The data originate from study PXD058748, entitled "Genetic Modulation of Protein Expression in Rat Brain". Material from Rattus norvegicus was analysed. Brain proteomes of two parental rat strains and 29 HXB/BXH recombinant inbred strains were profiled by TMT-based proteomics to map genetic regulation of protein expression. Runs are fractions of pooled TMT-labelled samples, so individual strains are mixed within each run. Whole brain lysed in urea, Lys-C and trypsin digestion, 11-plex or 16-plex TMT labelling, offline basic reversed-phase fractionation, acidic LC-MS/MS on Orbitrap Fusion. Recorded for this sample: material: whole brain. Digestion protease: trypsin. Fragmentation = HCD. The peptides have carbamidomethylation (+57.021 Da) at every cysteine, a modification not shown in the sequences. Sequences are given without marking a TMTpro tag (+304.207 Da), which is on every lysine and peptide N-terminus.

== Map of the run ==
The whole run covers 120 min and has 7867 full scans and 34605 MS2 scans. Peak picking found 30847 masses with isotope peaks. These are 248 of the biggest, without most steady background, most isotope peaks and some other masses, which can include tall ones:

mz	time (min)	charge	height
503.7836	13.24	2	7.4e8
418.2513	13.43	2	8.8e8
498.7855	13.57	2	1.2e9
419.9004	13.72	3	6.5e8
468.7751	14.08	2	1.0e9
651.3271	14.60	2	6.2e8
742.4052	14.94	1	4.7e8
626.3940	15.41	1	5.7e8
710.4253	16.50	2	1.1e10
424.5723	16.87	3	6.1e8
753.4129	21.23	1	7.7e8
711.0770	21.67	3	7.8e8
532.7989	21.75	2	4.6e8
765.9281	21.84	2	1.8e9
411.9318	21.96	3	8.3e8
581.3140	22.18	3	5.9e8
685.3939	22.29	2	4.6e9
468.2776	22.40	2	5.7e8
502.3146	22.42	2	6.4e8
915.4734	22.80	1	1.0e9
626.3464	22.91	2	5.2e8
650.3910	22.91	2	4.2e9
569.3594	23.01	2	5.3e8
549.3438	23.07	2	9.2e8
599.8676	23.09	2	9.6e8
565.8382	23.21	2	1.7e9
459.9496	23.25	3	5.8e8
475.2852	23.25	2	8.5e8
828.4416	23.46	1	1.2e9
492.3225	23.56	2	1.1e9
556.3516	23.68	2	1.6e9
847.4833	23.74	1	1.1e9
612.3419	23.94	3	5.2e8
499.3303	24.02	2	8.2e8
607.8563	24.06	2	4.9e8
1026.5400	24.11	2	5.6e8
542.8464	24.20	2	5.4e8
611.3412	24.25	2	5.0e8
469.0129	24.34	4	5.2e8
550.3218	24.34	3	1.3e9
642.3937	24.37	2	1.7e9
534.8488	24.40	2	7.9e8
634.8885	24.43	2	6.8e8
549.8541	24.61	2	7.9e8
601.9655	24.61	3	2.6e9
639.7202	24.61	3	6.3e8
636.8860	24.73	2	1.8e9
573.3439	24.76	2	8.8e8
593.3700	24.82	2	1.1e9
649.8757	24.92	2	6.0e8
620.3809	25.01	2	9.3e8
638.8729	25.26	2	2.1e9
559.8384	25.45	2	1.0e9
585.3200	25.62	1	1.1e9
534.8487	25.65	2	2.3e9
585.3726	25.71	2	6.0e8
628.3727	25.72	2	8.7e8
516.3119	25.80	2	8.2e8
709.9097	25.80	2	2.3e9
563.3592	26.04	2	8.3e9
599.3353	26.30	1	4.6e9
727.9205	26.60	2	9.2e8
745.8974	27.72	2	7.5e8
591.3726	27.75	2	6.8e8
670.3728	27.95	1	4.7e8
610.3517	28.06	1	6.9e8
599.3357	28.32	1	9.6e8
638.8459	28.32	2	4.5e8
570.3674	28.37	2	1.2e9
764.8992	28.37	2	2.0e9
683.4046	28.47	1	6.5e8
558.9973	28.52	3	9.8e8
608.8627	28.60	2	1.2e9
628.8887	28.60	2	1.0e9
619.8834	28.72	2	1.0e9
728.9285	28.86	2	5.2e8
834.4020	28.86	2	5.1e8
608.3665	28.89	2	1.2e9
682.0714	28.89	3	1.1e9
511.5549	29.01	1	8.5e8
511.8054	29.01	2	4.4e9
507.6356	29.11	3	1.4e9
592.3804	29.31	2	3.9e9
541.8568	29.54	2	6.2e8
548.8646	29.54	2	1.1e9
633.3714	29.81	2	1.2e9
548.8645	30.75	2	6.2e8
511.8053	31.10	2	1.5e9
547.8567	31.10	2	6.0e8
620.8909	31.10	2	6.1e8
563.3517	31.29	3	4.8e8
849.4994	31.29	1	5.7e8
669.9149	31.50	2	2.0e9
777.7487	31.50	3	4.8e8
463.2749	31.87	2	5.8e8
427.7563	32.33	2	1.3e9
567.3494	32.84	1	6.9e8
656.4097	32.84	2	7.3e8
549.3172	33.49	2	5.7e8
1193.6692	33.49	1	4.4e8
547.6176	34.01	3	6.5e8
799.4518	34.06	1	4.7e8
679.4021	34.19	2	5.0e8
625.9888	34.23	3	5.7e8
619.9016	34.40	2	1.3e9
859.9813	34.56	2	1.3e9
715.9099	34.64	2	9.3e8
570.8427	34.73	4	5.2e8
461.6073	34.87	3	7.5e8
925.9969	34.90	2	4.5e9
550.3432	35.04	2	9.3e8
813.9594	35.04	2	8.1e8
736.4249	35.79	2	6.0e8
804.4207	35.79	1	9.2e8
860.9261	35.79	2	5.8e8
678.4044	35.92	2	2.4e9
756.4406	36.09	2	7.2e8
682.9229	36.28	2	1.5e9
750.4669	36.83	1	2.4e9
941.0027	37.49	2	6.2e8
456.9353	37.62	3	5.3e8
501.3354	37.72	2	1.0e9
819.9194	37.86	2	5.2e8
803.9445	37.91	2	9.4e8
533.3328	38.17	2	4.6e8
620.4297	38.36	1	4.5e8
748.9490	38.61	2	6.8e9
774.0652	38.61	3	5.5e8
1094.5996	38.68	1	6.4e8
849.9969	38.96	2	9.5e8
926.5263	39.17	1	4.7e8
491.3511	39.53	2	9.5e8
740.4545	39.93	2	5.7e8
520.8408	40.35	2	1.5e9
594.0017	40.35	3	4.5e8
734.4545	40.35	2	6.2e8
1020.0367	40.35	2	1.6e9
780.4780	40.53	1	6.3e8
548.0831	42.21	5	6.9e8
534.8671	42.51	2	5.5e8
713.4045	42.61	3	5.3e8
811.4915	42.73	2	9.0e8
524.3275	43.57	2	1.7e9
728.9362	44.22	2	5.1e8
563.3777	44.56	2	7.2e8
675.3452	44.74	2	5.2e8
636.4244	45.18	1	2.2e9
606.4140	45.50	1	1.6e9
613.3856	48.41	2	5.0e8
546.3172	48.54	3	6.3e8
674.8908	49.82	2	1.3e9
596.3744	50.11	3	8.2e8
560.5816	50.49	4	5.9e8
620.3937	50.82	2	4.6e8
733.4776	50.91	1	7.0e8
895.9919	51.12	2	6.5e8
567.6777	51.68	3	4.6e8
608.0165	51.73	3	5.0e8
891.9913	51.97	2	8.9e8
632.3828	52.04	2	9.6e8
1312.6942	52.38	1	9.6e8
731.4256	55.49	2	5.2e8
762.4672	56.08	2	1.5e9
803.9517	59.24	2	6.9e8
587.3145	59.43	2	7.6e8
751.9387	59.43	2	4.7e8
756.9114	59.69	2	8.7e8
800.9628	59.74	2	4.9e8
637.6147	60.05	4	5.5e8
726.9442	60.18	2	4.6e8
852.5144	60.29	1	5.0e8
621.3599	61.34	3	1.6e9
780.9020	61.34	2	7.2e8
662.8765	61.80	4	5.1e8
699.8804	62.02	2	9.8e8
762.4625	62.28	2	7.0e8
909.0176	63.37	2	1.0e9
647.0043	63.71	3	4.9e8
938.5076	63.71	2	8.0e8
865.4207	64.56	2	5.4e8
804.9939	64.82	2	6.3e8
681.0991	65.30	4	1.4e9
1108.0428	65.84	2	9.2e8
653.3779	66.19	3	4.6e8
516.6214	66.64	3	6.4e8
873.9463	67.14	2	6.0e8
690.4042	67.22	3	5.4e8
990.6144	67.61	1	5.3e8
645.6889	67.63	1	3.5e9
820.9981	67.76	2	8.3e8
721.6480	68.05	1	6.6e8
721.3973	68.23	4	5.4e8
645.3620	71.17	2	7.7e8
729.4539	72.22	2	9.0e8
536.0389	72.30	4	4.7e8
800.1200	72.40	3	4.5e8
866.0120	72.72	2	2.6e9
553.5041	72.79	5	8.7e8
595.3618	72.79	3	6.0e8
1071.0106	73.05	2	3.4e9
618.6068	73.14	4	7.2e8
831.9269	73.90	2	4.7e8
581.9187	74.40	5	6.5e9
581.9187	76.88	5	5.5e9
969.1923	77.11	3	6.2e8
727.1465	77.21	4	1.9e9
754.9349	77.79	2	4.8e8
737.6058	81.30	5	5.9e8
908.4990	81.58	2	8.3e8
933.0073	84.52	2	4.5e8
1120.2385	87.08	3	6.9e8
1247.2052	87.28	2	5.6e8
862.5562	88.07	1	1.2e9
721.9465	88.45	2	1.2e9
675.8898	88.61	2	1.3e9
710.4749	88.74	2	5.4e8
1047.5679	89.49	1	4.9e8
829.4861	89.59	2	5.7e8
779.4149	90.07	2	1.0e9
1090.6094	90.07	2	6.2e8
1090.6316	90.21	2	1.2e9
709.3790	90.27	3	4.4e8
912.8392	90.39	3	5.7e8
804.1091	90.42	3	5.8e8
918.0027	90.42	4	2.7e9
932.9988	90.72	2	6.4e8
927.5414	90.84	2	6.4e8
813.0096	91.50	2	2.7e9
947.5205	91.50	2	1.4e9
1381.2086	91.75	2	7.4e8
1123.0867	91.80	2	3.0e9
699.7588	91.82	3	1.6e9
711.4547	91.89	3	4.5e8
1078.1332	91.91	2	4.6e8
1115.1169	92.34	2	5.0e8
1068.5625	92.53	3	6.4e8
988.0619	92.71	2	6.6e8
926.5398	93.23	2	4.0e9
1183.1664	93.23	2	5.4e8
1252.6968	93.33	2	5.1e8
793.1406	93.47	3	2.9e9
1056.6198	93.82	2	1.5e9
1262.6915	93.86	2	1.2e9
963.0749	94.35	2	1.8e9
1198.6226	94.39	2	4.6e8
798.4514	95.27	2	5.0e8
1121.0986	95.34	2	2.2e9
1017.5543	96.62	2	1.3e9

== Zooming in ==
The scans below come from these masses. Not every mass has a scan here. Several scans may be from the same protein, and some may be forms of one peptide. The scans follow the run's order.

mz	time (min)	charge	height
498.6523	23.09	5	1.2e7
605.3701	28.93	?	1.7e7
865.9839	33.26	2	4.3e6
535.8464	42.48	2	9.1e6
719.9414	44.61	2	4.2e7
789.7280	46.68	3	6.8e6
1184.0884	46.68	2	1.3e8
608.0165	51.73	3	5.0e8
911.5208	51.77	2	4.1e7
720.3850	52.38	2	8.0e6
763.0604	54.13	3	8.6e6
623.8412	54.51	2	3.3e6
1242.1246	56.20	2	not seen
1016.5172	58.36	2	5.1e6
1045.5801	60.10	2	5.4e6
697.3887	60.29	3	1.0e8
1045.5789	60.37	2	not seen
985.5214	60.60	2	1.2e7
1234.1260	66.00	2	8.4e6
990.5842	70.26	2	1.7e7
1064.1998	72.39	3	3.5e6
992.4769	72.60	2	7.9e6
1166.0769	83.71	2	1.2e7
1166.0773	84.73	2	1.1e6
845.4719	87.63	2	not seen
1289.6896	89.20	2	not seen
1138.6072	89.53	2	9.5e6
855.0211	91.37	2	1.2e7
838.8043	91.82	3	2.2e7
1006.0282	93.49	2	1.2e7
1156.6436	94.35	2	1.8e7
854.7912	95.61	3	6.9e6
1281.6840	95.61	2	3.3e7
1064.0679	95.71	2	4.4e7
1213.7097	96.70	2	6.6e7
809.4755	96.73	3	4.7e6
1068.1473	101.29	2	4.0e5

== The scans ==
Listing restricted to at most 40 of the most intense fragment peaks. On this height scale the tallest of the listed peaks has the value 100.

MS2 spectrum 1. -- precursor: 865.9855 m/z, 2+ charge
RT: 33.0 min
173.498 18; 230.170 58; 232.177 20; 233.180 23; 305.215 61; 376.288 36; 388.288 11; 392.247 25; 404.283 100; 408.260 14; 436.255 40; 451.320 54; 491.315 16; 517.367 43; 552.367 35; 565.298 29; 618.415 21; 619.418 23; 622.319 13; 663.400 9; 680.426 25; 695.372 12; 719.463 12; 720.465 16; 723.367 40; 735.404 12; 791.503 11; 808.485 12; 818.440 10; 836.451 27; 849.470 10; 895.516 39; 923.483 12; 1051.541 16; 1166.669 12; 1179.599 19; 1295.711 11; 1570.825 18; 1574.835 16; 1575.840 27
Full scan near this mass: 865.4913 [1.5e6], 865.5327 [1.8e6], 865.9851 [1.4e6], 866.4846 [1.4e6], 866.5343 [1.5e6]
Peak labels: tag ion (305.215) | y1 (451.320) | b1 (436.255) | b4 (723.367) | y5 (895.516) | y2 (552.367) | b2 (565.298) | b5 (836.451) | y3 (680.426) | b8 (1179.599) | b7 (1051.541) | a1 (408.260) | b3 (622.319) | b6 (923.483) | a4 (695.372) | y8 (1166.669) | y4 (808.485) | y9 (1295.711) | b5-H2O (818.440) | y3-NH3 (663.400)
Candidates, best first:
#1 MEGTISQQTK: firm, 99%
Protein: Citron rho-interacting kinase (Cit, E9PSL7)

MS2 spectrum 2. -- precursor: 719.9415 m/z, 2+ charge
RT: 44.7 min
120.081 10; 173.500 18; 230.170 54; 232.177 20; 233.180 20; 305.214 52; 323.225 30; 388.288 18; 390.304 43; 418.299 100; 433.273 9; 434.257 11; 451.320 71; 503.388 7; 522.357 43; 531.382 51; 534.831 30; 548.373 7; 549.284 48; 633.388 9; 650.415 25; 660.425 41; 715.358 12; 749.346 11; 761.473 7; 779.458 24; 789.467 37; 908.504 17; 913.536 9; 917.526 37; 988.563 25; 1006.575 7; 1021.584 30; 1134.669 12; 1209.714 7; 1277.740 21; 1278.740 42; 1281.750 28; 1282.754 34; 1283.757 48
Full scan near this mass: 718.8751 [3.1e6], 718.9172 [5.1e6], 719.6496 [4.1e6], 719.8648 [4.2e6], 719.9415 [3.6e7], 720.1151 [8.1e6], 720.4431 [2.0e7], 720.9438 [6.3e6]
Peak labels: b1 (418.299) | y1 (451.320) | tag ion (305.214) | b2 (531.382) | y2 (522.357) | a1 (390.304) | b3 (660.425) | b4 (789.467) | b5 (917.526) | y6 (1021.584) | y3 (650.415) | b6 (988.563) | y4 (779.458) | y5 (908.504) | y3-NH3 (633.388) | a4 (761.473) | a2 (503.388)
Candidates, best first:
#1 LLEEQAK: fair, 75%
#2 LIEEQAK: speculative, 20%
These differ only by I and L, which have the same mass.
Protein: Citron rho-interacting kinase (Cit, E9PSL7)

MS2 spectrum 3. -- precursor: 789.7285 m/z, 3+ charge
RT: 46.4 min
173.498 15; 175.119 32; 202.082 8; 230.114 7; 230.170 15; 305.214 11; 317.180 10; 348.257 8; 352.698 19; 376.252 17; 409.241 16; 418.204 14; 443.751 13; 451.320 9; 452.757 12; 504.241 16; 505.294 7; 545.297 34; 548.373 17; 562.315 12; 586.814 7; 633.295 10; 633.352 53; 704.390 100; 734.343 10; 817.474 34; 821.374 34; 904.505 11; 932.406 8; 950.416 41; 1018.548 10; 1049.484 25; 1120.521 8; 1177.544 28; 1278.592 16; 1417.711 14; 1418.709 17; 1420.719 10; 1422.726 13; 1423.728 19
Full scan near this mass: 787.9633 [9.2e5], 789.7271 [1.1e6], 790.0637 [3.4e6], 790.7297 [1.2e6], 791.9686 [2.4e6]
Peak labels: b5 (704.390) | b4 (633.352) | y9 (950.416) | b6 (817.474) | y8 (821.374) | y1 (175.119) | y12 (1177.544) | y10 (1049.484) | b1 (376.252) | y13 (1278.592) | y4 (418.204) | b3 (562.315) | tag ion (305.214) | b7 (904.505) | y6 (633.295) | b8 (1018.548) | y7 (734.343) | internal SN (202.082) | a1 (348.257) | y9-H2O (932.406) | y11 (1120.521) | b2 (505.294) | internal ATG (230.114)
Candidates, best first:
#1 AEGAALSNATGAVESTSQAGDR: firm, 99%
Protein: Protein kinase C and casein kinase substrate in neurons protein 1 (Pacsin1, Q9Z0W5)

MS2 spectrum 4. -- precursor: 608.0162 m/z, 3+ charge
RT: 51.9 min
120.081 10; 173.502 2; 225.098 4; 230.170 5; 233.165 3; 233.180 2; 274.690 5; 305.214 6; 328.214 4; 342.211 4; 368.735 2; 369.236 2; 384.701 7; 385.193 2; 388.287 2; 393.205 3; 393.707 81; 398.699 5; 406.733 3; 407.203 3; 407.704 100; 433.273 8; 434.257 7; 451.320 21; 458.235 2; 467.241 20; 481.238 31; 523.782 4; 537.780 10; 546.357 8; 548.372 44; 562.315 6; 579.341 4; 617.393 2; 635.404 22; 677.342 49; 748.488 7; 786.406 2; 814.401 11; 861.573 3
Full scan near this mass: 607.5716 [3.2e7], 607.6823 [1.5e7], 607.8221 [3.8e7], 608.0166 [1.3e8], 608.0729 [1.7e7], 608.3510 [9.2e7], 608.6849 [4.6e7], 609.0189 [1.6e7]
Peak labels: b4++ (407.704) | b3 (677.342) | y2 (548.372) | b5++ (481.238) | y3 (635.404) | y1 (451.320) | b4 (814.401) | b6++ (537.780) | immonium F (120.081) | y4 (748.488) | b1 (434.257) | tag ion (305.214) | b2 (562.315) | b4-H2O++ (398.699) | y2++ (274.690) | y5 (861.573) | a4 (786.406) | y3-H2O (617.393)
Candidates, best first:
#1 EQDHFLISPK: firm, 99%
Protein: Adducin 2 (Add2, F8WFS9)

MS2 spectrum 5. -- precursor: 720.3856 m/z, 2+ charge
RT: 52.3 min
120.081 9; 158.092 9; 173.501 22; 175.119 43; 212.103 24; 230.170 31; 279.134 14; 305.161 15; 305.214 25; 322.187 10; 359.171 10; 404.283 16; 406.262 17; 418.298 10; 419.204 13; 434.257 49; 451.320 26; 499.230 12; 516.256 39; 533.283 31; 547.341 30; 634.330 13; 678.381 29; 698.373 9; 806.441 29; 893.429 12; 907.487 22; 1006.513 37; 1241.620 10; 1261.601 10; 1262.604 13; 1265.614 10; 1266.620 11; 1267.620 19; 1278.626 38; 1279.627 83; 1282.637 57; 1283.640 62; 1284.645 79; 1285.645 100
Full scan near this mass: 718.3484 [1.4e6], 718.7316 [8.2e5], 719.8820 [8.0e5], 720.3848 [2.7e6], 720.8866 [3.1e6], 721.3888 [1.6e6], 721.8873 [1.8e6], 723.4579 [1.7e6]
Peak labels: b1 (434.257) | y1 (175.119) | y4-NH3 (516.256) | y8 (1006.513) | y4 (533.283) | b2 (547.341) | b3 (678.381) | b4 (806.441) | tag ion (305.214) | b5 (907.487) | a1 (406.262) | y2-NH3 (305.161) | y3-NH3 (419.204) | y5 (634.330) | y7 (893.429) | internal PNF (359.171) | y2 (322.187) | y1-NH3 (158.092) | immonium F (120.081)
Candidates, best first:
#1 ELMQTPNFR: firm, 99%
Protein: Glycerol-3-phosphate dehydrogenase [NAD(+)], cytoplasmic (Gpd1, O35077)

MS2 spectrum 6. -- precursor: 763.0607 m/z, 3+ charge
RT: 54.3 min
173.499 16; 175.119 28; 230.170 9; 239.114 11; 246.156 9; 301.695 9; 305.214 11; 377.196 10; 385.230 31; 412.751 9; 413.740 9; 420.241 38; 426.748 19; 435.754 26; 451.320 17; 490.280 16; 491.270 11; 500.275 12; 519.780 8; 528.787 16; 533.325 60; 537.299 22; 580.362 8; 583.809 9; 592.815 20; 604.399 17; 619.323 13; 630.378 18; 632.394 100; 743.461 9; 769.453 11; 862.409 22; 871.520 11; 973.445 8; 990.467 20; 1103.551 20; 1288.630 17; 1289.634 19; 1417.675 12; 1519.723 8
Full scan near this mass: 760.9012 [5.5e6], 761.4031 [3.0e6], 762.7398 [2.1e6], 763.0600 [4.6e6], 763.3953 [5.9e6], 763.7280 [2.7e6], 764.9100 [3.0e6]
Peak labels: b3 (632.394) | b2 (533.325) | b1 (420.241) | b4++ (385.230) | y1 (175.119) | b5++ (435.754) | y7 (862.409) | b8++ (592.815) | y9 (1103.551) | y8 (990.467) | y11 iso1 (1289.634) | b5-H2O++ (426.748) | a3 (604.399) | y11 (1288.630) | b7++ (528.787) | y4 (490.280) | y5 (619.323) | b6++ (500.275) | y12 (1417.675) | tag ion (305.214) | internal HT (239.114) | b4 (769.453) | b6-H2O++ (491.270) | y3 (377.196) | y2 (246.156) | b8-H2O++ (583.809) | b7-H2O++ (519.780) | y8-NH3 (973.445)
Candidates, best first:
#1 DLVHTEGQLQNEEIMAR: firm, 99%
Protein: Intraflagellar transport 25 (Ift25, B1WC57)

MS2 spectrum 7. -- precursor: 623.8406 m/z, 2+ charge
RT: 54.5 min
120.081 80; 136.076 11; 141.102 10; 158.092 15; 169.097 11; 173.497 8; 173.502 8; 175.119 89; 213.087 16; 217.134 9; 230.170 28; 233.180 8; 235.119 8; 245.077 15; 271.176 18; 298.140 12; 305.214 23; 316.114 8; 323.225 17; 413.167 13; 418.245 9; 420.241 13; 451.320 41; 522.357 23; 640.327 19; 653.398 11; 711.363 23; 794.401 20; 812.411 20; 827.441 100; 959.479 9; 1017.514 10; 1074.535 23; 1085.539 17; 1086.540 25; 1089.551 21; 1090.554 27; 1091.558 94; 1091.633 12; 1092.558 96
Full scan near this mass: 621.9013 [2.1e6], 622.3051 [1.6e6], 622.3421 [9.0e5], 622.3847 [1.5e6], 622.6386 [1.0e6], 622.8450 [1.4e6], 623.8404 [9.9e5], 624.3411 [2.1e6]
Peak labels: y7 (827.441) | y1 (175.119) | immonium F (120.081) | tag ion (305.214) | b4 (711.363) | b5-H2O (794.401) | b5 (812.411) | b3 (640.327) | y2-NH3 (271.176) | y1-NH3 (158.092) | b1 (420.241) | immonium Y (136.076) | b6 (959.479) | y3-NH3 (418.245)
Candidates, best first:
#1 DGYATFLR: firm, 99%
Protein: Intraflagellar transport 25 (Ift25, B1WC57)

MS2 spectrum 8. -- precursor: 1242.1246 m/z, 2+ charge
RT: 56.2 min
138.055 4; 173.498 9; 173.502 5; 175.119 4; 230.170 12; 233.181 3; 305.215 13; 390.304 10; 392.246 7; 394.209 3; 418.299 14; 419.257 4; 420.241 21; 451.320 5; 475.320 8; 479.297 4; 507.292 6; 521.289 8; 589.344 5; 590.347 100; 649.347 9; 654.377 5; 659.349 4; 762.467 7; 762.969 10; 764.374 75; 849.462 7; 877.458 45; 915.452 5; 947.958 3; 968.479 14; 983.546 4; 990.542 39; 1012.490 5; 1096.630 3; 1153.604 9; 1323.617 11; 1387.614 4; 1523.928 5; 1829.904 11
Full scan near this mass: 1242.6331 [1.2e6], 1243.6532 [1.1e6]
Peak labels: b3 (590.347) | b1 (418.299) | y9-CH4SO (968.479) | tag ion (305.215) | y17-CH4SO (1829.904) | y12-CH4SO (1323.617) | a1 (390.304) | b2 (475.320) | internal PPQAL (507.292) | y6 (659.349) | y1 (175.119) | y12 (1387.614) | b7 (983.546) | internal PPQA (394.209) | b8 (1096.630)
Candidates, best first:
#1 IGDPPQALPEEPM(ox)EVQGAER: good, 90%
Protein: Large proline-rich protein BAG6 (Bag6, Q6MG49)

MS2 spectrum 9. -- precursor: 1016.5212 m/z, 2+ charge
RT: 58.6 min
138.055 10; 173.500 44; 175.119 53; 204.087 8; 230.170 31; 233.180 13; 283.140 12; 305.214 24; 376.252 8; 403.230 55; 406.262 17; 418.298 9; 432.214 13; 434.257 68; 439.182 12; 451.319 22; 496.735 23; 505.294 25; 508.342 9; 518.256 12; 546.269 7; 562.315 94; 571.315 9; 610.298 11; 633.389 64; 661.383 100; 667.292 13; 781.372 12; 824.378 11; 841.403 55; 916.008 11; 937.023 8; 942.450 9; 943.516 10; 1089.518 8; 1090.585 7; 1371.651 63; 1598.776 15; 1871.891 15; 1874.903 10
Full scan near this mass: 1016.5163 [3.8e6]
Peak labels: b4 (661.383) | b3 (562.315) | b1 (434.257) | a4 (633.389) | y12 (1371.651) | y7 (841.403) | y3 (403.230) | y1 (175.119) | b2 (505.294) | tag ion (305.214) | a1 (406.262) | y15 (1598.776) | internal PPEDLD (667.292) | internal PPED (439.182) | internal PGQ (283.140) | y4 (518.256) | y7-NH3 (824.378) | b7 (943.516) | y8 (942.450) | y9 (1089.518) | b8 (1090.585)
Candidates, best first:
#1 EAGVPGQFTPPEDLDR: firm, 99%
Protein: 2-(3-amino-3-carboxypropyl)histidine synthase subunit 2 (Dph2, Q568Y2)

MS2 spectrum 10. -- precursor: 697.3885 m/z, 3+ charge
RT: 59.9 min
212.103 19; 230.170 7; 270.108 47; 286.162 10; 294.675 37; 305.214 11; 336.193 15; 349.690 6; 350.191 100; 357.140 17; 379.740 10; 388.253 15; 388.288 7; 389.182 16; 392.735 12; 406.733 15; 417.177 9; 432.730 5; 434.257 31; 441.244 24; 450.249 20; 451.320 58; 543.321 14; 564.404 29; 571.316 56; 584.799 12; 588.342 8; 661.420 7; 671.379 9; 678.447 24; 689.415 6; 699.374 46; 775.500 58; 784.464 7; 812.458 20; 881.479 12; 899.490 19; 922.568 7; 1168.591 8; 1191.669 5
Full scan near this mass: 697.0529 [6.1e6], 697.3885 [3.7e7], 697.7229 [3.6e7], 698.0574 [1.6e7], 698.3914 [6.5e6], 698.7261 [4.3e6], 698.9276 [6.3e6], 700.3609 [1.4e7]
Peak labels: b3++ (350.191) | y1 (451.320) | y4 (775.500) | b2 (571.316) | internal PGD (270.108) | b3 (699.374) | b1 (434.257) | y2 (564.404) | y3 (678.447) | b5-H2O++ (441.244) | b4 (812.458) | b5++ (450.249) | b5 (899.490) | internal PN (212.103) | internal SPGD (357.140) | y4++ (388.253) | b4++ (406.733) | a2 (543.321) | b8++ (584.799) | b5-H2O (881.479) | tag ion (305.214) | y4-NH3++ (379.740) | b2++ (286.162) | internal PGDF (417.177) | a3 (671.379) | b8 (1168.591) | y3-NH3 (661.420) | a4 (784.464) | y5 (922.568) | y8 (1191.669)
Candidates, best first:
#1 EHQISPGDFPNLK: firm, 99%
Protein: EH domain-containing protein 3 (Ehd3, Q8R491)

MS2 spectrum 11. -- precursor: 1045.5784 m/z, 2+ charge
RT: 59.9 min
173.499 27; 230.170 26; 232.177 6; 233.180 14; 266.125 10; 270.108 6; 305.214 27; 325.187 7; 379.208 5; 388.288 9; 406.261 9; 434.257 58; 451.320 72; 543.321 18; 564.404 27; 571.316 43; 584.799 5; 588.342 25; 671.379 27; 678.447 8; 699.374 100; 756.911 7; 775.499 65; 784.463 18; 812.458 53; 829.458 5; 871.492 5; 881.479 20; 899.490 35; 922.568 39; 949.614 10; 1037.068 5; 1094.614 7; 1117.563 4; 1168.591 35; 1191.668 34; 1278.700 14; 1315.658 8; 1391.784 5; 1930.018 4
Same neutral mass as scan 10, in a different charge state and at about the same time. The peaks in common include that scan's b8, b8++, y1, y2, y3, y4, y5 and y8.
Peak labels: b3 (699.374) | y1 (451.320) | y4 (775.499) | b1 (434.257) | b4 (812.458) | b2 (571.316) | y5 (922.568) | b5 (899.490) | b8 (1168.591) | y8 (1191.668) | y2 (564.404) | tag ion (305.214) | a3 (671.379) | b5-H2O (881.479) | a2 (543.321) | a4 (784.463) | y9 (1278.700) | internal HQ (266.125) | a1 (406.261) | y3 (678.447) | b9 (1315.658) | internal PNL (325.187) | y7 (1094.614) | internal PGD (270.108) | a5 (871.492) | y10 (1391.784) | precursor-NH3++ (1037.068) | b8++ (584.799) | internal HQI (379.208)
Candidates, best first:
#1 EHQISPGDFPNLK: firm, 99%
Protein: EH domain-containing protein 3 (Ehd3, Q8R491)

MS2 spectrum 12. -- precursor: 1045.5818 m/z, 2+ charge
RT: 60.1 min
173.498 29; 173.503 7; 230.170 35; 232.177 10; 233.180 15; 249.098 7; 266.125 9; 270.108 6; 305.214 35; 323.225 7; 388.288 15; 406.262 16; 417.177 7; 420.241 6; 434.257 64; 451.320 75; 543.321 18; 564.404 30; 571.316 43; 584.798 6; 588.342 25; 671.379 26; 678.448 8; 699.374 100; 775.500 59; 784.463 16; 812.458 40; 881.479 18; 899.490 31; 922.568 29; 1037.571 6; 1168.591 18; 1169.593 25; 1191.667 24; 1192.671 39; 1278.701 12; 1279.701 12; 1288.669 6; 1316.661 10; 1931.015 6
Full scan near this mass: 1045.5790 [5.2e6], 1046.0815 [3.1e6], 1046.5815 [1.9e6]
Same neutral mass as scan 10, at another charge and at about the same time. Shared peaks include that scan's b8, b8++, y1, y2, y3, y4, y5 and y8.
Peak labels: b3 (699.374) | y1 (451.320) | b1 (434.257) | y4 (775.500) | b2 (571.316) | b4 (812.458) | tag ion (305.214) | b5 (899.490) | y2 (564.404) | y5 (922.568) | a3 (671.379) | b8 iso1 (1169.593) | y8 (1191.667) | b8 (1168.591) | b5-H2O (881.479) | a2 (543.321) | a1 (406.262) | a4 (784.463) | y9 iso1 (1279.701) | y9 (1278.701) | internal HQ (266.125) | y3 (678.448) | internal PGDF (417.177) | internal PGD (270.108) | b8++ (584.798)
Candidates, best first:
#1 EHQISPGDFPNLK: firm, 99%
Protein: EH domain-containing protein 3 (Ehd3, Q8R491)

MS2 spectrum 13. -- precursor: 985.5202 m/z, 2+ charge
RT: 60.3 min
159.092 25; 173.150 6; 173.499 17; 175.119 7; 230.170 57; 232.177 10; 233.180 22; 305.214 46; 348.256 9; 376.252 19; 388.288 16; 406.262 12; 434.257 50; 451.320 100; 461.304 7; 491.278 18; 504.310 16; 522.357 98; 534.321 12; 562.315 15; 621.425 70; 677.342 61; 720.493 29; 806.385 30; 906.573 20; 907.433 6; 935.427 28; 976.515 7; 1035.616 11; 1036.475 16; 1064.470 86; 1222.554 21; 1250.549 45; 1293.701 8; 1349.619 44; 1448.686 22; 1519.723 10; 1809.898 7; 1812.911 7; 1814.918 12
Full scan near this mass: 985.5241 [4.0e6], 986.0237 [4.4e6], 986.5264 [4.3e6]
Peak labels: y1 (451.320) | y2 (522.357) | b7 (1064.470) | y3 (621.425) | b4 (677.342) | b1 (434.257) | tag ion (305.214) | b8 (1250.549) | b9 (1349.619) | b5 (806.385) | y4 (720.493) | b6 (935.427) | immonium W (159.092) | b10 (1448.686) | a8 (1222.554) | y5 (906.573) | b2 (491.278) | a7 (1036.475) | b3 (562.315) | a1 (406.262) | a3 (534.321) | y6 (1035.616) | b11 (1519.723) | y8 (1293.701) | precursor-H2O++ (976.515) | a6 (907.433)
Candidates, best first:
#1 EGADEEEWVVAK: firm, 99%
Protein: a variant or close relative of EH domain-containing protein 3 (Ehd3, Q8R491)

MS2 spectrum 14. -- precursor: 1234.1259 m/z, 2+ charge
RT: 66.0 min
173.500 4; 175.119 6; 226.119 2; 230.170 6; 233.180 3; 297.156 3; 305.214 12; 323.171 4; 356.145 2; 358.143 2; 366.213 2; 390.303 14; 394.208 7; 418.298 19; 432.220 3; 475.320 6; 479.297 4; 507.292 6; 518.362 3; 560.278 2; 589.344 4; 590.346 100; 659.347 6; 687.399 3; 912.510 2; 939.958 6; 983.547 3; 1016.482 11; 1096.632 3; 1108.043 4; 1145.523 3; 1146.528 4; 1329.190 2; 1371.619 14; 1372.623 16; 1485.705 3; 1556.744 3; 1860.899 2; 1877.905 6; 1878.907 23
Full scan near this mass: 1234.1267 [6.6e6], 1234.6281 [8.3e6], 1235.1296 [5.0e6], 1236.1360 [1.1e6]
Compared with scan 8, this peptide measures about 16.00 Da lighter. The peaks in common include that scan's b1, b2, b3, b7, b8, y1 and y6. Moved by the same mass: scan 8's y12 to 1371.619.
Peak labels: b3 (590.346) | b1 (418.298) | y12 iso1 (1372.623) | a1 (390.303) | y12 (1371.619) | tag ion (305.214) | y9 (1016.482) | internal PPQA (394.208) | internal PPQAL (507.292) | y6 (659.347) | b2 (475.320) | y1 (175.119) | y17 (1877.905) | internal PPQ (323.171) | y10 iso1 (1146.528) | internal PQA (297.156) | y4 (432.220) | b8 (1096.632) | b4 (687.399) | y10 (1145.523) | b7 (983.547) | internal EPM (358.143) | y5 (560.278) | internal PQ (226.119) | b6 (912.510) | internal PEE (356.145)
Candidates, best first:
#1 IGDPPQALPEEPMEVQGAER: firm, 99%
Protein: Large proline-rich protein BAG6 (Bag6, Q6MG49)

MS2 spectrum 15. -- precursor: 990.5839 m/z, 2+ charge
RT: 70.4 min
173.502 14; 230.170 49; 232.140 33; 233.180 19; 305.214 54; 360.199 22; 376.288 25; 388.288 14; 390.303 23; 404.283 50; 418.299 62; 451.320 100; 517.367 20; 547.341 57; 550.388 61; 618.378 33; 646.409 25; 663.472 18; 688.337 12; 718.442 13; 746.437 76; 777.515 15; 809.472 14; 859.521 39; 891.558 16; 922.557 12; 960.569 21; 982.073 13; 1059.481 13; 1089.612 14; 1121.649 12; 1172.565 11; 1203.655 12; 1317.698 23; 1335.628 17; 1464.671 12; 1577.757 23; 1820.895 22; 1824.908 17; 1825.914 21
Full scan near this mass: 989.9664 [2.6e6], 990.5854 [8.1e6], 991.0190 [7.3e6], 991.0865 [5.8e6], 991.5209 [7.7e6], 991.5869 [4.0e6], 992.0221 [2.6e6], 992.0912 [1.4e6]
Peak labels: y1 (451.320) | b4 (746.437) | b1 (418.299) | y2 (550.388) | b2 (547.341) | tag ion (305.214) | b5 (859.521) | b3 (618.378) | b9 (1317.698) | a1 (390.303) | b6 (960.569) | y3 (663.472) | y5 (891.558) | y4 (777.515) | b7 (1089.612) | a4 (718.442) | precursor-NH3++ (982.073) | y7 (1121.649) | b8 (1203.655)
Candidates, best first:
#1 LEAQLTENNIVK: firm, 99%
Protein: Prefoldin subunit 6 (Pfdn6, F7EQJ2)

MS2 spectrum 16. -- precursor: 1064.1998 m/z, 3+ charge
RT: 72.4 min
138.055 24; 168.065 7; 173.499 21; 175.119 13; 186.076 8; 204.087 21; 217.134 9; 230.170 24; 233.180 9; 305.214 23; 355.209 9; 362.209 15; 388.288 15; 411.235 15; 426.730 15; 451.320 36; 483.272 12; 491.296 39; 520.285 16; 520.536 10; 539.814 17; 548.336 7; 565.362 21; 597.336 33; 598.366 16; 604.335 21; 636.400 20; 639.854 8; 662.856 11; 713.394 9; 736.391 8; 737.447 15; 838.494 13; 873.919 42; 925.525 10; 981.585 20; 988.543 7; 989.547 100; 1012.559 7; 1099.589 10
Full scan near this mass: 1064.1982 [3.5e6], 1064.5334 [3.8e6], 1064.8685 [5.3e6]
Peak labels: b9++ (873.919) | b3++ (491.296) | y1 (451.320) | b5++ (597.336) | tag ion (305.214) | y2 (565.362) | b3 (981.585) | y3 (636.400) | y4 (737.447) | y5-NH3++ (411.235) | y5 (838.494) | b6++ (662.856) | y8 (1099.589) | y6 (925.525) | b7++ (736.391) | y2-NH3 (548.336) | y7 (1012.559)
Candidates, best first:
#1 EKDPDMFCDPFTSSSTTANK: firm, 99%
Protein: Epidermal growth factor receptor pathway substrate 15 (Eps15, A0A8I5YC99)

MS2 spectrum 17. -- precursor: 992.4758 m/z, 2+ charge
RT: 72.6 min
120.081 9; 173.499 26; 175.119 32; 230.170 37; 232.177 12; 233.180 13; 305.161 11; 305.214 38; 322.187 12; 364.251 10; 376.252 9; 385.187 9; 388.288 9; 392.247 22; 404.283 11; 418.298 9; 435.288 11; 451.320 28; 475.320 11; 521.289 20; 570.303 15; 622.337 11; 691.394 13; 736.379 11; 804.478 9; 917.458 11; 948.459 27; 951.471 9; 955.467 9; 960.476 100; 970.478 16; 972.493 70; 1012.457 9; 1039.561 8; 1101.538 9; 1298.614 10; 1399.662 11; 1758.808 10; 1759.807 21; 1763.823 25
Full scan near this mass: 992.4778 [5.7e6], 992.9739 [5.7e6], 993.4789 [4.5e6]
Peak labels: precursor-CH4SO++ (960.476) | y8 (972.493) | tag ion (305.214) | y1 (175.119) | b7-CH4SO (948.459) | b1 (392.247) | b2 (521.289) | y4 (570.303) | y2 (322.187) | b5 (736.379) | y13-CH4SO (1399.662) | b3 (622.337) | y2-NH3 (305.161) | y12-CH4SO (1298.614) | a1 (364.251) | y8-NH3 (955.467) | immonium F (120.081) | y9 (1101.538) | b7 (1012.457)
Candidates, best first:
#1 SETGGM(ox)EPGFTFTFR: firm, 99%
Protein: DnaJ heat shock protein family (Hsp40) member B2 (Dnajb2, A0A8I6A3U5)

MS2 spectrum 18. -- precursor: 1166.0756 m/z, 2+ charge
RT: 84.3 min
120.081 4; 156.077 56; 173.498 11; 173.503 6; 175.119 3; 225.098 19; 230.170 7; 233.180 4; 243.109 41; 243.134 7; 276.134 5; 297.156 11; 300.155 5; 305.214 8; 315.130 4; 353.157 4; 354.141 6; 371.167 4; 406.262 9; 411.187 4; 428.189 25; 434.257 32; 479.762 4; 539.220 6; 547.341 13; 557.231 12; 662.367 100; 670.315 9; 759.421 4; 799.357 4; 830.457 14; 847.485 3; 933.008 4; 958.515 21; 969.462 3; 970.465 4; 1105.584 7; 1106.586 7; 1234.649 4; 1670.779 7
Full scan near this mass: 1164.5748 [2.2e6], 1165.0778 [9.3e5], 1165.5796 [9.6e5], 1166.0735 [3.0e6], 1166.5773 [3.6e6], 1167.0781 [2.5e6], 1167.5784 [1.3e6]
Peak labels: b3 (662.367) | y1 (156.077) | y2 (243.109) | b1 (434.257) | y4 (428.189) | b6 (958.515) | y2-H2O (225.098) | b5 (830.457) | b2 (547.341) | y5 (557.231) | internal PAQ (297.156) | y6 (670.315) | a1 (406.262) | tag ion (305.214) | b7 iso1 (1106.586) | b7 (1105.584) | internal LE (243.134) | y3-NH3 (354.141) | y5-H2O (539.220) | internal QF (276.134) | internal EGL (300.155) | y7 (799.357) | internal QEG (315.130) | y3-H2O (353.157) | y9 iso1 (970.465) | immonium F (120.081) | b4 (759.421) | y3 (371.167) | y9 (969.462)
Candidates, best first:
#1 ELDPAQFQEGLELEGQSH: firm, 99%
Protein: Osmosensitive cation channel TMEM63C (Tmem63c, D3ZNF5)

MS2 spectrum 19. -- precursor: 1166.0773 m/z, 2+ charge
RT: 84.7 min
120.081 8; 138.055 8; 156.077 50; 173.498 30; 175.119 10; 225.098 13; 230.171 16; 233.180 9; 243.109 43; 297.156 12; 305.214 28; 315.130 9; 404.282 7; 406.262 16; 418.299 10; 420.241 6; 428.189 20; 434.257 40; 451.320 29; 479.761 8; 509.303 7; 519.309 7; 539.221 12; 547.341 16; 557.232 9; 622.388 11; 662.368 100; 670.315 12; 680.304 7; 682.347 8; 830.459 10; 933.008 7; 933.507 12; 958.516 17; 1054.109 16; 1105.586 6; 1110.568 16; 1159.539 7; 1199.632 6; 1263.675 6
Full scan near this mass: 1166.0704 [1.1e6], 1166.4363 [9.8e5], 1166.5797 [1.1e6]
Same precursor as scan 18 and at about the same time. The peaks in common include scan 18's b5, b6, b7, y1, y2, y4, y5 and y6.
Peak labels: b3 (662.368) | y1 (156.077) | y2 (243.109) | b1 (434.257) | tag ion (305.214) | y4 (428.189) | b6 (958.516) | a1 (406.262) | b2 (547.341) | y2-H2O (225.098) | internal PAQ (297.156) | y5-H2O (539.221) | y6 (670.315) | b5 (830.459) | y5 (557.232) | internal QEG (315.130) | immonium F (120.081) | b7 (1105.586)
Candidates, best first:
#1 ELDPAQFQEGLELEGQSH: firm, 99%
Protein: Osmosensitive cation channel TMEM63C (Tmem63c, D3ZNF5)

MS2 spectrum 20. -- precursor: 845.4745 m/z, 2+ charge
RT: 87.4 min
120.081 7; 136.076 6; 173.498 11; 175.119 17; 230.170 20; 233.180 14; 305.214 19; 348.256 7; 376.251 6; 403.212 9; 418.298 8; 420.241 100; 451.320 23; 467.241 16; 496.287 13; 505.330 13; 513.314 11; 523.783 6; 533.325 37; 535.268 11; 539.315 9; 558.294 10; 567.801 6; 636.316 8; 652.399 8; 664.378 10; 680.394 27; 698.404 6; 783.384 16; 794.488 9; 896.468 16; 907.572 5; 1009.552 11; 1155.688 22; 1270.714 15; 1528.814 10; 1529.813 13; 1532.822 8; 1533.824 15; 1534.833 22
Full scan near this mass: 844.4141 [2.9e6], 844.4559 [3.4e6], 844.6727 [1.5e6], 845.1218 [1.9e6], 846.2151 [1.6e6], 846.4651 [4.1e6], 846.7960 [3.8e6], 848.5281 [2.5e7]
Peak labels: b1 (420.241) | y10 (1155.688) | tag ion (305.214) | y1 (175.119) | b5 (896.468) | b4 (783.384) | y11 (1270.714) | y4-NH3 (496.287) | b2 (535.268) | b6 (1009.552) | y4 (513.314) | y6-NH3 (664.378) | y7 (794.488) | b3 (636.316) | immonium F (120.081) | y8 (907.572)
Candidates, best first:
#1 DDTFLLPAPLQR: firm, 99%
Protein: TATA-box binding protein associated factor 4 (Taf4, A0A0G2K849)

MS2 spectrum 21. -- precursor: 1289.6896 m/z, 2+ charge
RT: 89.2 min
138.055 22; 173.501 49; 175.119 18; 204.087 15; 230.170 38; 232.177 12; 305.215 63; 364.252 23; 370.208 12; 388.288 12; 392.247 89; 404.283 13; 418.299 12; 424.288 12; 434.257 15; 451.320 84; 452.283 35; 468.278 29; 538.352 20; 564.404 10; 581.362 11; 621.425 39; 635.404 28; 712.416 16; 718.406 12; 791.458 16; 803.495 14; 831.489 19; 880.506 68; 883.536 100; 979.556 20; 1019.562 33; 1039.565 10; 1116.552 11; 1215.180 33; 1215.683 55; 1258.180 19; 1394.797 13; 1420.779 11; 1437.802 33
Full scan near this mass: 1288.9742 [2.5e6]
Peak labels: y1 (451.320) | tag ion (305.215) | b1 (468.278) | y5-CH4SO (791.458) | b2 (581.362) | b6 (1039.565)
Candidates, best first:
#1 YIEESIGESANLLGAM(ox)EK: tentative, 60%
#2 IYPSREEYEAHQDRVLIR: speculative, 15%
Different peptides fit this precursor.
Protein: Vesicular glutamate transporter 2 (Slc17a6, Q9JI12), if the peptide is right

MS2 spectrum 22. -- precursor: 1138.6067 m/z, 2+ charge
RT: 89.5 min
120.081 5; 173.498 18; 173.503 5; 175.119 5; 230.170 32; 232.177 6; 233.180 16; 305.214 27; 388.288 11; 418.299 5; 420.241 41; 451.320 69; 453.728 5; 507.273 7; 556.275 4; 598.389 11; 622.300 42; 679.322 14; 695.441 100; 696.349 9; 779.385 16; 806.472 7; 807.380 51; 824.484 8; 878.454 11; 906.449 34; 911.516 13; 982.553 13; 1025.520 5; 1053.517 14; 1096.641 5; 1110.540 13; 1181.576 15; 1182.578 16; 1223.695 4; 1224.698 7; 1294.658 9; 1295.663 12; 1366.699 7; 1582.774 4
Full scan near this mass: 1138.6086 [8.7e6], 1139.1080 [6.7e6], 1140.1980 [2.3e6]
Peak labels: y3 (695.441) | y1 (451.320) | b5 (807.380) | b3 (622.300) | b1 (420.241) | b6 (906.449) | tag ion (305.214) | b9 iso1 (1182.578) | a5 (779.385) | b9 (1181.576) | b4 (679.322) | b7 (1053.517) | y6 (982.553) | y5 (911.516) | b8 (1110.540) | b10 iso1 (1295.663) | a6 (878.454) | y2 (598.389) | b10 (1294.658) | y4 (824.484) | b2 (507.273) | y4-H2O (806.472) | immonium F (120.081) | a7 (1025.520) | y9 (1223.695)
Candidates, best first:
#1 DSDGQVFGALASEPFK: firm, 99%
Protein: Oxidation resistance protein 1 (Oxr1, Q4V8B0)

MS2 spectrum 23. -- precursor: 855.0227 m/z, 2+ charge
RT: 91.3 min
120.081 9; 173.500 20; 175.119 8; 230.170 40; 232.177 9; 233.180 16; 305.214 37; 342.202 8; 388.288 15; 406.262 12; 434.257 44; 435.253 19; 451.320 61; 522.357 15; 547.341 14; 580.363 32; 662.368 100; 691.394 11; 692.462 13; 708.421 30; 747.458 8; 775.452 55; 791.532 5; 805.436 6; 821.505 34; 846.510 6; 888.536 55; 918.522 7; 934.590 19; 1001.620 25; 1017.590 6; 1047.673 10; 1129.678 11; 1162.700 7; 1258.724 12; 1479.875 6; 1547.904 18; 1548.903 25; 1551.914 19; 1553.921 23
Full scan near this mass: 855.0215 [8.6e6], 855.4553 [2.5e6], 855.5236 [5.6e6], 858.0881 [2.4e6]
Peak labels: b3 (662.368) | y1 (451.320) | b5 (888.536) | b4 (775.452) | b1 (434.257) | tag ion (305.214) | y4 (821.505) | y2 (580.363) | y3 (708.421) | b6 (1001.620) | y5 (934.590) | b2 (547.341) | a1 (406.262) | b8 (1258.724) | b7 (1129.678) | y3-NH3 (691.394) | y6 (1047.673) | internal LDI (342.202) | a4 (747.458) | y7 (1162.700) | precursor-NH3++ (846.510)
Candidates, best first:
#1 ELDILLQEK: firm, 99%
Protein: ATP-dependent DNA/RNA helicase DHX36 (Dhx36, D4A2Z8)

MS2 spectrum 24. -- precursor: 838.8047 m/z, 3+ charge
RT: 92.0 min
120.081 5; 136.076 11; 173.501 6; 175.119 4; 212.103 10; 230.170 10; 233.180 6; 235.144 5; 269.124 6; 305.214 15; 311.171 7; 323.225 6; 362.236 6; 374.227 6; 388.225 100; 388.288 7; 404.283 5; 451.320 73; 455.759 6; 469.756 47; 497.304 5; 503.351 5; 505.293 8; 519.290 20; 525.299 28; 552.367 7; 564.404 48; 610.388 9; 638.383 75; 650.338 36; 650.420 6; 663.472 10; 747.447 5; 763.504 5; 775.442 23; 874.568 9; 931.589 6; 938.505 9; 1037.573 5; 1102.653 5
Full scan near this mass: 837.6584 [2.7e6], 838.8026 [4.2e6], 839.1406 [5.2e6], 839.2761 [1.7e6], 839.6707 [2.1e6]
Peak labels: b4++ (388.225) | b3 (638.383) | y1 (451.320) | y2 (564.404) | b5++ (469.756) | b8++ (650.338) | b2 (525.299) | b4 (775.442) | b6++ (519.290) | tag ion (305.214) | immonium Y (136.076) | internal PN (212.103) | y3 (663.472) | a3 (610.388) | b5 (938.505) | y5 (874.568) | internal PNV (311.171) | y6 (931.589) | b1 (362.236) | internal NGP (269.124) | a4 (747.447) | y8 (1102.653) | immonium F (120.081) | b6 (1037.573) | a2 (497.304)
Candidates, best first:
#1 GYIHYVFDLGNGPNVIK: firm, 99%
Protein: Neurexin-3 (Nrxn3, Q07310)

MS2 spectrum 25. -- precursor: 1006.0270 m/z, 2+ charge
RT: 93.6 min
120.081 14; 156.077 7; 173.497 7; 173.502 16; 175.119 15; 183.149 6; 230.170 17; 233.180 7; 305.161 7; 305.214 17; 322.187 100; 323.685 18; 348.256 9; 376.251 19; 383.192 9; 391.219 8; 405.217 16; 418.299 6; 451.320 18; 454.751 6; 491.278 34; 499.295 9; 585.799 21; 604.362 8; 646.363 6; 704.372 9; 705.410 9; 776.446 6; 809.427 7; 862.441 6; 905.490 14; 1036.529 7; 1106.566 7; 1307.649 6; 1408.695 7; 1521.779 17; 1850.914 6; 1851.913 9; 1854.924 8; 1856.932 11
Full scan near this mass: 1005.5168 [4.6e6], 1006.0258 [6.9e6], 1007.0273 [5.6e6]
Peak labels: y2 (322.187) | b2 (491.278) | b1 (376.251) | tag ion (305.214) | y1 (175.119) | immonium F (120.081) | b6 (905.490) | y6 (704.372) | internal PLGD (383.192) | a1 (348.256) | b4 (705.410) | b3 (604.362) | b7 (1036.529) | y10 (1106.566) | y2-NH3 (305.161) | b5 (776.446) | y8 (862.441)
Candidates, best first:
#1 ADLTAEMISAPLGDFR: firm, 99%
Protein: CDC42 effector protein (Rho GTPase binding) 4 (Predicted), isoform CRA_a (Cdc42ep4, A0A8I5Y758)

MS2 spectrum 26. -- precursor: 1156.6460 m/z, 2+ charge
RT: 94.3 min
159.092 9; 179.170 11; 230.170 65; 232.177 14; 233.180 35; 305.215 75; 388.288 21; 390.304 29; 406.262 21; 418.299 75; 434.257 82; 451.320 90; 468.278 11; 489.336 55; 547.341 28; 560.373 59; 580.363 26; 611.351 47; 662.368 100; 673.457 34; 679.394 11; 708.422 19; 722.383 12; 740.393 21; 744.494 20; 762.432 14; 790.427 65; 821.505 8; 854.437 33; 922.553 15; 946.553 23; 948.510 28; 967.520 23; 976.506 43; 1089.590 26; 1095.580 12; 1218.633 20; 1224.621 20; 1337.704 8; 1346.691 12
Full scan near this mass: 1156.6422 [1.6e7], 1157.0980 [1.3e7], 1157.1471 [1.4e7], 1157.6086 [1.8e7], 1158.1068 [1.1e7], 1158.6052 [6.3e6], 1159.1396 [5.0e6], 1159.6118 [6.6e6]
Peak labels: y1 (451.320) | tag ion (305.215) | b1 (418.299) | b3 (560.373) | b2 (489.336) | b4 (673.457) | a1 (390.304) | y2 (580.363) | b7 (946.553) | b5 (744.494) | y3 (708.422) | y5 (922.553) | y4 (821.505)
Candidates, best first:
#1 LAALASDLSEDTLQEK: firm, 99%
Protein: Nuclear pore complex protein Nup133 (Nup133, D3Z8B2)

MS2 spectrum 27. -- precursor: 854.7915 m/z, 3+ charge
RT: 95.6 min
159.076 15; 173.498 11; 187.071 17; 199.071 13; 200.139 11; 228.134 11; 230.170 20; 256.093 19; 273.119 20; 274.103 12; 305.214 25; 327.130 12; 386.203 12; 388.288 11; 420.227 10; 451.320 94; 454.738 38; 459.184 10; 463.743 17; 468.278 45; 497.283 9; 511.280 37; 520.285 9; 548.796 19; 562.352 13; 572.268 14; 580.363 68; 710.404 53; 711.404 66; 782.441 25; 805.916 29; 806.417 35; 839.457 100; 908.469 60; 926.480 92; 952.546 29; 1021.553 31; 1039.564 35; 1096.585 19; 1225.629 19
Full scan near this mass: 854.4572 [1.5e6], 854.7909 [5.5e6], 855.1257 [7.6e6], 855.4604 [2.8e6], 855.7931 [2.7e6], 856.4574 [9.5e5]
Peak labels: y1 (451.320) | b5 (926.480) | y2 (580.363) | y3 (711.404) | b5-H2O (908.469) | b3 (710.404) | b1 (468.278) | b6 (1039.564) | b6-H2O (1021.553) | y6 (952.546) | y4 (782.441) | tag ion (305.214) | internal SAN (273.119) | b7 (1096.585) | internal GES-H2O (256.093) | b8 (1225.629) | internal GE (187.071) | internal SA (159.076) | y2-H2O (562.352) | internal SANL (386.203) | internal GES (274.103) | internal NL (228.134) | internal NL-CO (200.139)
Candidates, best first:
#1 YIEESIGESANLLGAMEK: firm, 99%
Protein: Vesicular glutamate transporter 2 (Slc17a6, Q9JI12)

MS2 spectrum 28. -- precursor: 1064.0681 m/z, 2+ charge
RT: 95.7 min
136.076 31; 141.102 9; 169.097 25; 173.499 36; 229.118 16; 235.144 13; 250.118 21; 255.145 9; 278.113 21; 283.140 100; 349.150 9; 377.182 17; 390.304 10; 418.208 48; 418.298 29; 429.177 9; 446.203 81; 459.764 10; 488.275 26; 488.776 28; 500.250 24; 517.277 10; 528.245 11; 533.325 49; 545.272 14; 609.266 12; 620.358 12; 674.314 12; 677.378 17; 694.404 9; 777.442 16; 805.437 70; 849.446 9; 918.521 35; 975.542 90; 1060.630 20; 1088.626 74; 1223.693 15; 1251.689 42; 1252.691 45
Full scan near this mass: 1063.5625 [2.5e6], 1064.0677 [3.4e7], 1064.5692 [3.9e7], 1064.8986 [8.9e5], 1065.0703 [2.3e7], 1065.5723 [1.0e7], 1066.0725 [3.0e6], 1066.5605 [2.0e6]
Peak labels: internal PAN (283.140) | b7 (975.542) | internal YPAN (446.203) | b8 (1088.626) | b5 (805.437) | b2 (533.325) | b9 iso1 (1252.691) | b9 (1251.689) | b6 (918.521) | immonium Y (136.076) | b1 (418.298) | internal PA (169.097) | internal NY-CO (250.118) | internal NY (278.113) | a8 (1060.630) | internal NYV (377.182) | b4 (677.378) | a5 (777.442) | internal VE (229.118) | a9 (1223.693) | internal PANYV (545.272) | b3 (620.358) | internal PANYVE (674.314) | a1 (390.304) | internal PA-CO (141.102) | internal ANY (349.150)
Candidates, best first:
#1 LDSGQLGLYPANYVEAI: firm, 99%
Protein: Protein kinase C and casein kinase substrate in neurons protein 1 (Pacsin1, Q9Z0W5)

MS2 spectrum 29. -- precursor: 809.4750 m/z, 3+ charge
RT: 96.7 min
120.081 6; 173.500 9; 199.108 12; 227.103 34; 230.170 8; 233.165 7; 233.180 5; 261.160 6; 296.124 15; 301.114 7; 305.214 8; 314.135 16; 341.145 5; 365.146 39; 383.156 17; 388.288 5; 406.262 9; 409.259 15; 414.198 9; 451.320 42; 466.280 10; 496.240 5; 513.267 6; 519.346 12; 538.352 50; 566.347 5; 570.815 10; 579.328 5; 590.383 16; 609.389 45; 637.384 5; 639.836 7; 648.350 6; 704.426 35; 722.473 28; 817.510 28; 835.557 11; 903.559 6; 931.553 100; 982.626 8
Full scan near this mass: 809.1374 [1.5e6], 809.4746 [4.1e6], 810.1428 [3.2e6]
Peak labels: b6 (931.553) | y2 (538.352) | y3 (609.389) | y1 (451.320) | b4 (704.426) | internal PE (227.103) | b5 (817.510) | y4 (722.473) | b3 (590.383) | internal PES (314.135) | internal PES-H2O (296.124) | internal PE-CO (199.108) | b2 (519.346) | y5 (835.557) | b1 (406.262) | y6 (982.626) | tag ion (305.214) | internal LF-CO (233.165) | internal LF (261.160) | a6 (903.559) | immonium F (120.081) | internal NPE (341.145)
Candidates, best first:
#1 TLANLNPESSLFIIASK: firm, 99%
Protein: Glucose-6-phosphate isomerase (Gpi, Q6P6V0)

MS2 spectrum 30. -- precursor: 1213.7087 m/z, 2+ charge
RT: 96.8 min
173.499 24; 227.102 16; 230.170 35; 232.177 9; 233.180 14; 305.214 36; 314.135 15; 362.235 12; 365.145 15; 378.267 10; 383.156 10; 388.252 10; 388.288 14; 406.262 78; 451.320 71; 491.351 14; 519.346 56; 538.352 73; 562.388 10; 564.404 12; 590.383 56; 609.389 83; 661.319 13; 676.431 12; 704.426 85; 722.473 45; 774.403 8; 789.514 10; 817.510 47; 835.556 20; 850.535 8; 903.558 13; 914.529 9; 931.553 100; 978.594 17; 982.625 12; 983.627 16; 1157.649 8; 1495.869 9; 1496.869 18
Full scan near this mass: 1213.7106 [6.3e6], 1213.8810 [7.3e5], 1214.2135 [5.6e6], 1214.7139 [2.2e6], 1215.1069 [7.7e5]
The same neutral mass as scan 29, at another charge and at about the same time. Shared peaks include that scan's b5, b6, y1, y2, y3, y4, y5 and y6.
Peak labels: b6 (931.553) | b4 (704.426) | y3 (609.389) | b1 (406.262) | y2 (538.352) | y1 (451.320) | b2 (519.346) | b3 (590.383) | b5 (817.510) | y4 (722.473) | tag ion (305.214) | y5 (835.556) | internal PE (227.102) | internal PES (314.135) | a2 (491.351) | a6 (903.558) | internal PESSLF (661.319) | y6 (982.625) | a4 (676.431) | a5 (789.514) | a3 (562.388) | a1 (378.267) | b6-NH3 (914.529) | y11 (1495.869) | b8 (1157.649)
Candidates, best first:
#1 TLANLNPESSLFIIASK: firm, 99%
Protein: Glucose-6-phosphate isomerase (Gpi, Q6P6V0)

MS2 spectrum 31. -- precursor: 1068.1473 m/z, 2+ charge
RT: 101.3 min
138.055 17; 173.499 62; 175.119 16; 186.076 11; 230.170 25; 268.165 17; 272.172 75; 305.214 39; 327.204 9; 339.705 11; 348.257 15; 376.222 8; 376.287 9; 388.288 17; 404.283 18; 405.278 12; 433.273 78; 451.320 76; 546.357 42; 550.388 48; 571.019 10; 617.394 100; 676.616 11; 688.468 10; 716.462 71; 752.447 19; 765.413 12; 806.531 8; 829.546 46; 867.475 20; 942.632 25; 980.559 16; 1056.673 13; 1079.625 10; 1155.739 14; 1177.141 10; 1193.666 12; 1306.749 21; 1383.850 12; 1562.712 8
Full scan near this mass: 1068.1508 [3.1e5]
Peak labels: b3 (617.394) | b1 (433.273) | y1 (451.320) | b4 (716.462) | y2 (550.388) | b5 (829.546) | b2 (546.357) | tag ion (305.214) | b6 (942.632) | y9 (1306.749) | y5 (867.475) | y4 (752.447) | y6 (980.559) | b8 (1155.739) | b7 (1056.673) | y8 (1193.666) | a1 (405.278) | b10 (1383.850) | y7 (1079.625) | a4 (688.468) | internal LNV (327.204)
Candidates, best first:
#1 QLAVLLNVLDSDVK: firm, 99%
Protein: Dyslexia-associated protein KIAA0319 homolog (P0CI71)

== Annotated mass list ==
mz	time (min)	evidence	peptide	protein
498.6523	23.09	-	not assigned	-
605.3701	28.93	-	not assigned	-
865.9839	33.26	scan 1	MEGTISQQTK	Cit
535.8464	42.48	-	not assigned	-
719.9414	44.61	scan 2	LLEEQAK (I or L uncertain)	Cit
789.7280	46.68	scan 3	AEGAALSNATGAVESTSQAGDR	Pacsin1
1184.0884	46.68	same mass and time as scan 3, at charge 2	AEGAALSNATGAVESTSQAGDR	Pacsin1
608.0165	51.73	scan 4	EQDHFLISPK	Add2
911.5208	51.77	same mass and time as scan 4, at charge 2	EQDHFLISPK	Add2
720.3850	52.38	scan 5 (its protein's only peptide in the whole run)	ELMQTPNFR	Gpd1 (rests on one peptide)
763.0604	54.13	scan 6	DLVHTEGQLQNEEIMAR	Ift25
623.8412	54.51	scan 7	DGYATFLR	Ift25
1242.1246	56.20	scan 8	IGDPPQALPEEPM(ox)EVQGAER	Bag6
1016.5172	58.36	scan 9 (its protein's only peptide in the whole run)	EAGVPGQFTPPEDLDR	Dph2 (rests on one peptide)
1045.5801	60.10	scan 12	EHQISPGDFPNLK	Ehd3
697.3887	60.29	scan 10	EHQISPGDFPNLK	Ehd3
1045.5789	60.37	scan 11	EHQISPGDFPNLK	Ehd3
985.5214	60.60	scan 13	EGADEEEWVVAK	a variant or close relative of Ehd3
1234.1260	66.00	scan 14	IGDPPQALPEEPMEVQGAER	Bag6
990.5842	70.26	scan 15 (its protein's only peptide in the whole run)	LEAQLTENNIVK	Pfdn6 (rests on one peptide)
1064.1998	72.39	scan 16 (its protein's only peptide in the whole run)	EKDPDMFCDPFTSSSTTANK	Eps15 (rests on one peptide)
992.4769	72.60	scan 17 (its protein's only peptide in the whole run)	SETGGM(ox)EPGFTFTFR	Dnajb2 (rests on one peptide)
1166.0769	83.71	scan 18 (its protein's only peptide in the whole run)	ELDPAQFQEGLELEGQSH	Tmem63c (rests on one peptide)
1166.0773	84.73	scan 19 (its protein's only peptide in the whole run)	ELDPAQFQEGLELEGQSH	Tmem63c (rests on one peptide)
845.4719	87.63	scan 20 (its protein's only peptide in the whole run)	DDTFLLPAPLQR	Taf4 (rests on one peptide)
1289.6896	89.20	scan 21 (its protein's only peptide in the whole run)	YIEESIGESANLLGAM(ox)EK (uncertain)	Slc17a6, if the peptide is right (rests on one peptide)
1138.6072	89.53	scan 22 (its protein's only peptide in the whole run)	DSDGQVFGALASEPFK	Oxr1 (rests on one peptide)
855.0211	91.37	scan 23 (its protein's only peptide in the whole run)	ELDILLQEK	Dhx36 (rests on one peptide)
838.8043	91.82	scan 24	GYIHYVFDLGNGPNVIK	Nrxn3
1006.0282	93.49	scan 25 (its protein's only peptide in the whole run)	ADLTAEMISAPLGDFR	Cdc42ep4 (rests on one peptide)
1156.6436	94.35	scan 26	LAALASDLSEDTLQEK	Nup133
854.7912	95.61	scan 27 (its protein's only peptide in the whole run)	YIEESIGESANLLGAMEK	Slc17a6 (rests on one peptide)
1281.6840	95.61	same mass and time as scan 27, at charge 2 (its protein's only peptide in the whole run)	YIEESIGESANLLGAMEK	Slc17a6 (rests on one peptide)
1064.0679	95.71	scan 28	LDSGQLGLYPANYVEAI	Pacsin1
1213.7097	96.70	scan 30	TLANLNPESSLFIIASK	Gpi
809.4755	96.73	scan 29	TLANLNPESSLFIIASK	Gpi
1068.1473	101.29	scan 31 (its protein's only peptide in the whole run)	QLAVLLNVLDSDVK	Dyslexia-associated protein KIAA0319 homolog (P0CI71) (rests on one peptide)

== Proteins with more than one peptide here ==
- Scans 1 and 2: 2 peptides of Citron rho-interacting kinase (Cit, E9PSL7). These scans cover residues 1193-1199 and 1253-1262 of its 2055 residues.
- Scans 3 and 28: 2 peptides of Protein kinase C and casein kinase substrate in neurons protein 1 (Pacsin1, Q9Z0W5). These scans cover residues 320-341 and 425-441 of its 441 residues.
- Scans 6 and 7: 2 peptides of Intraflagellar transport 25 (Ift25, B1WC57). These scans cover residues 177-201 of its 228 residues.
- Scans 10, 11, 12 and 13: 2 peptides of EH domain-containing protein 3 (Ehd3, Q8R491) or of its close relatives.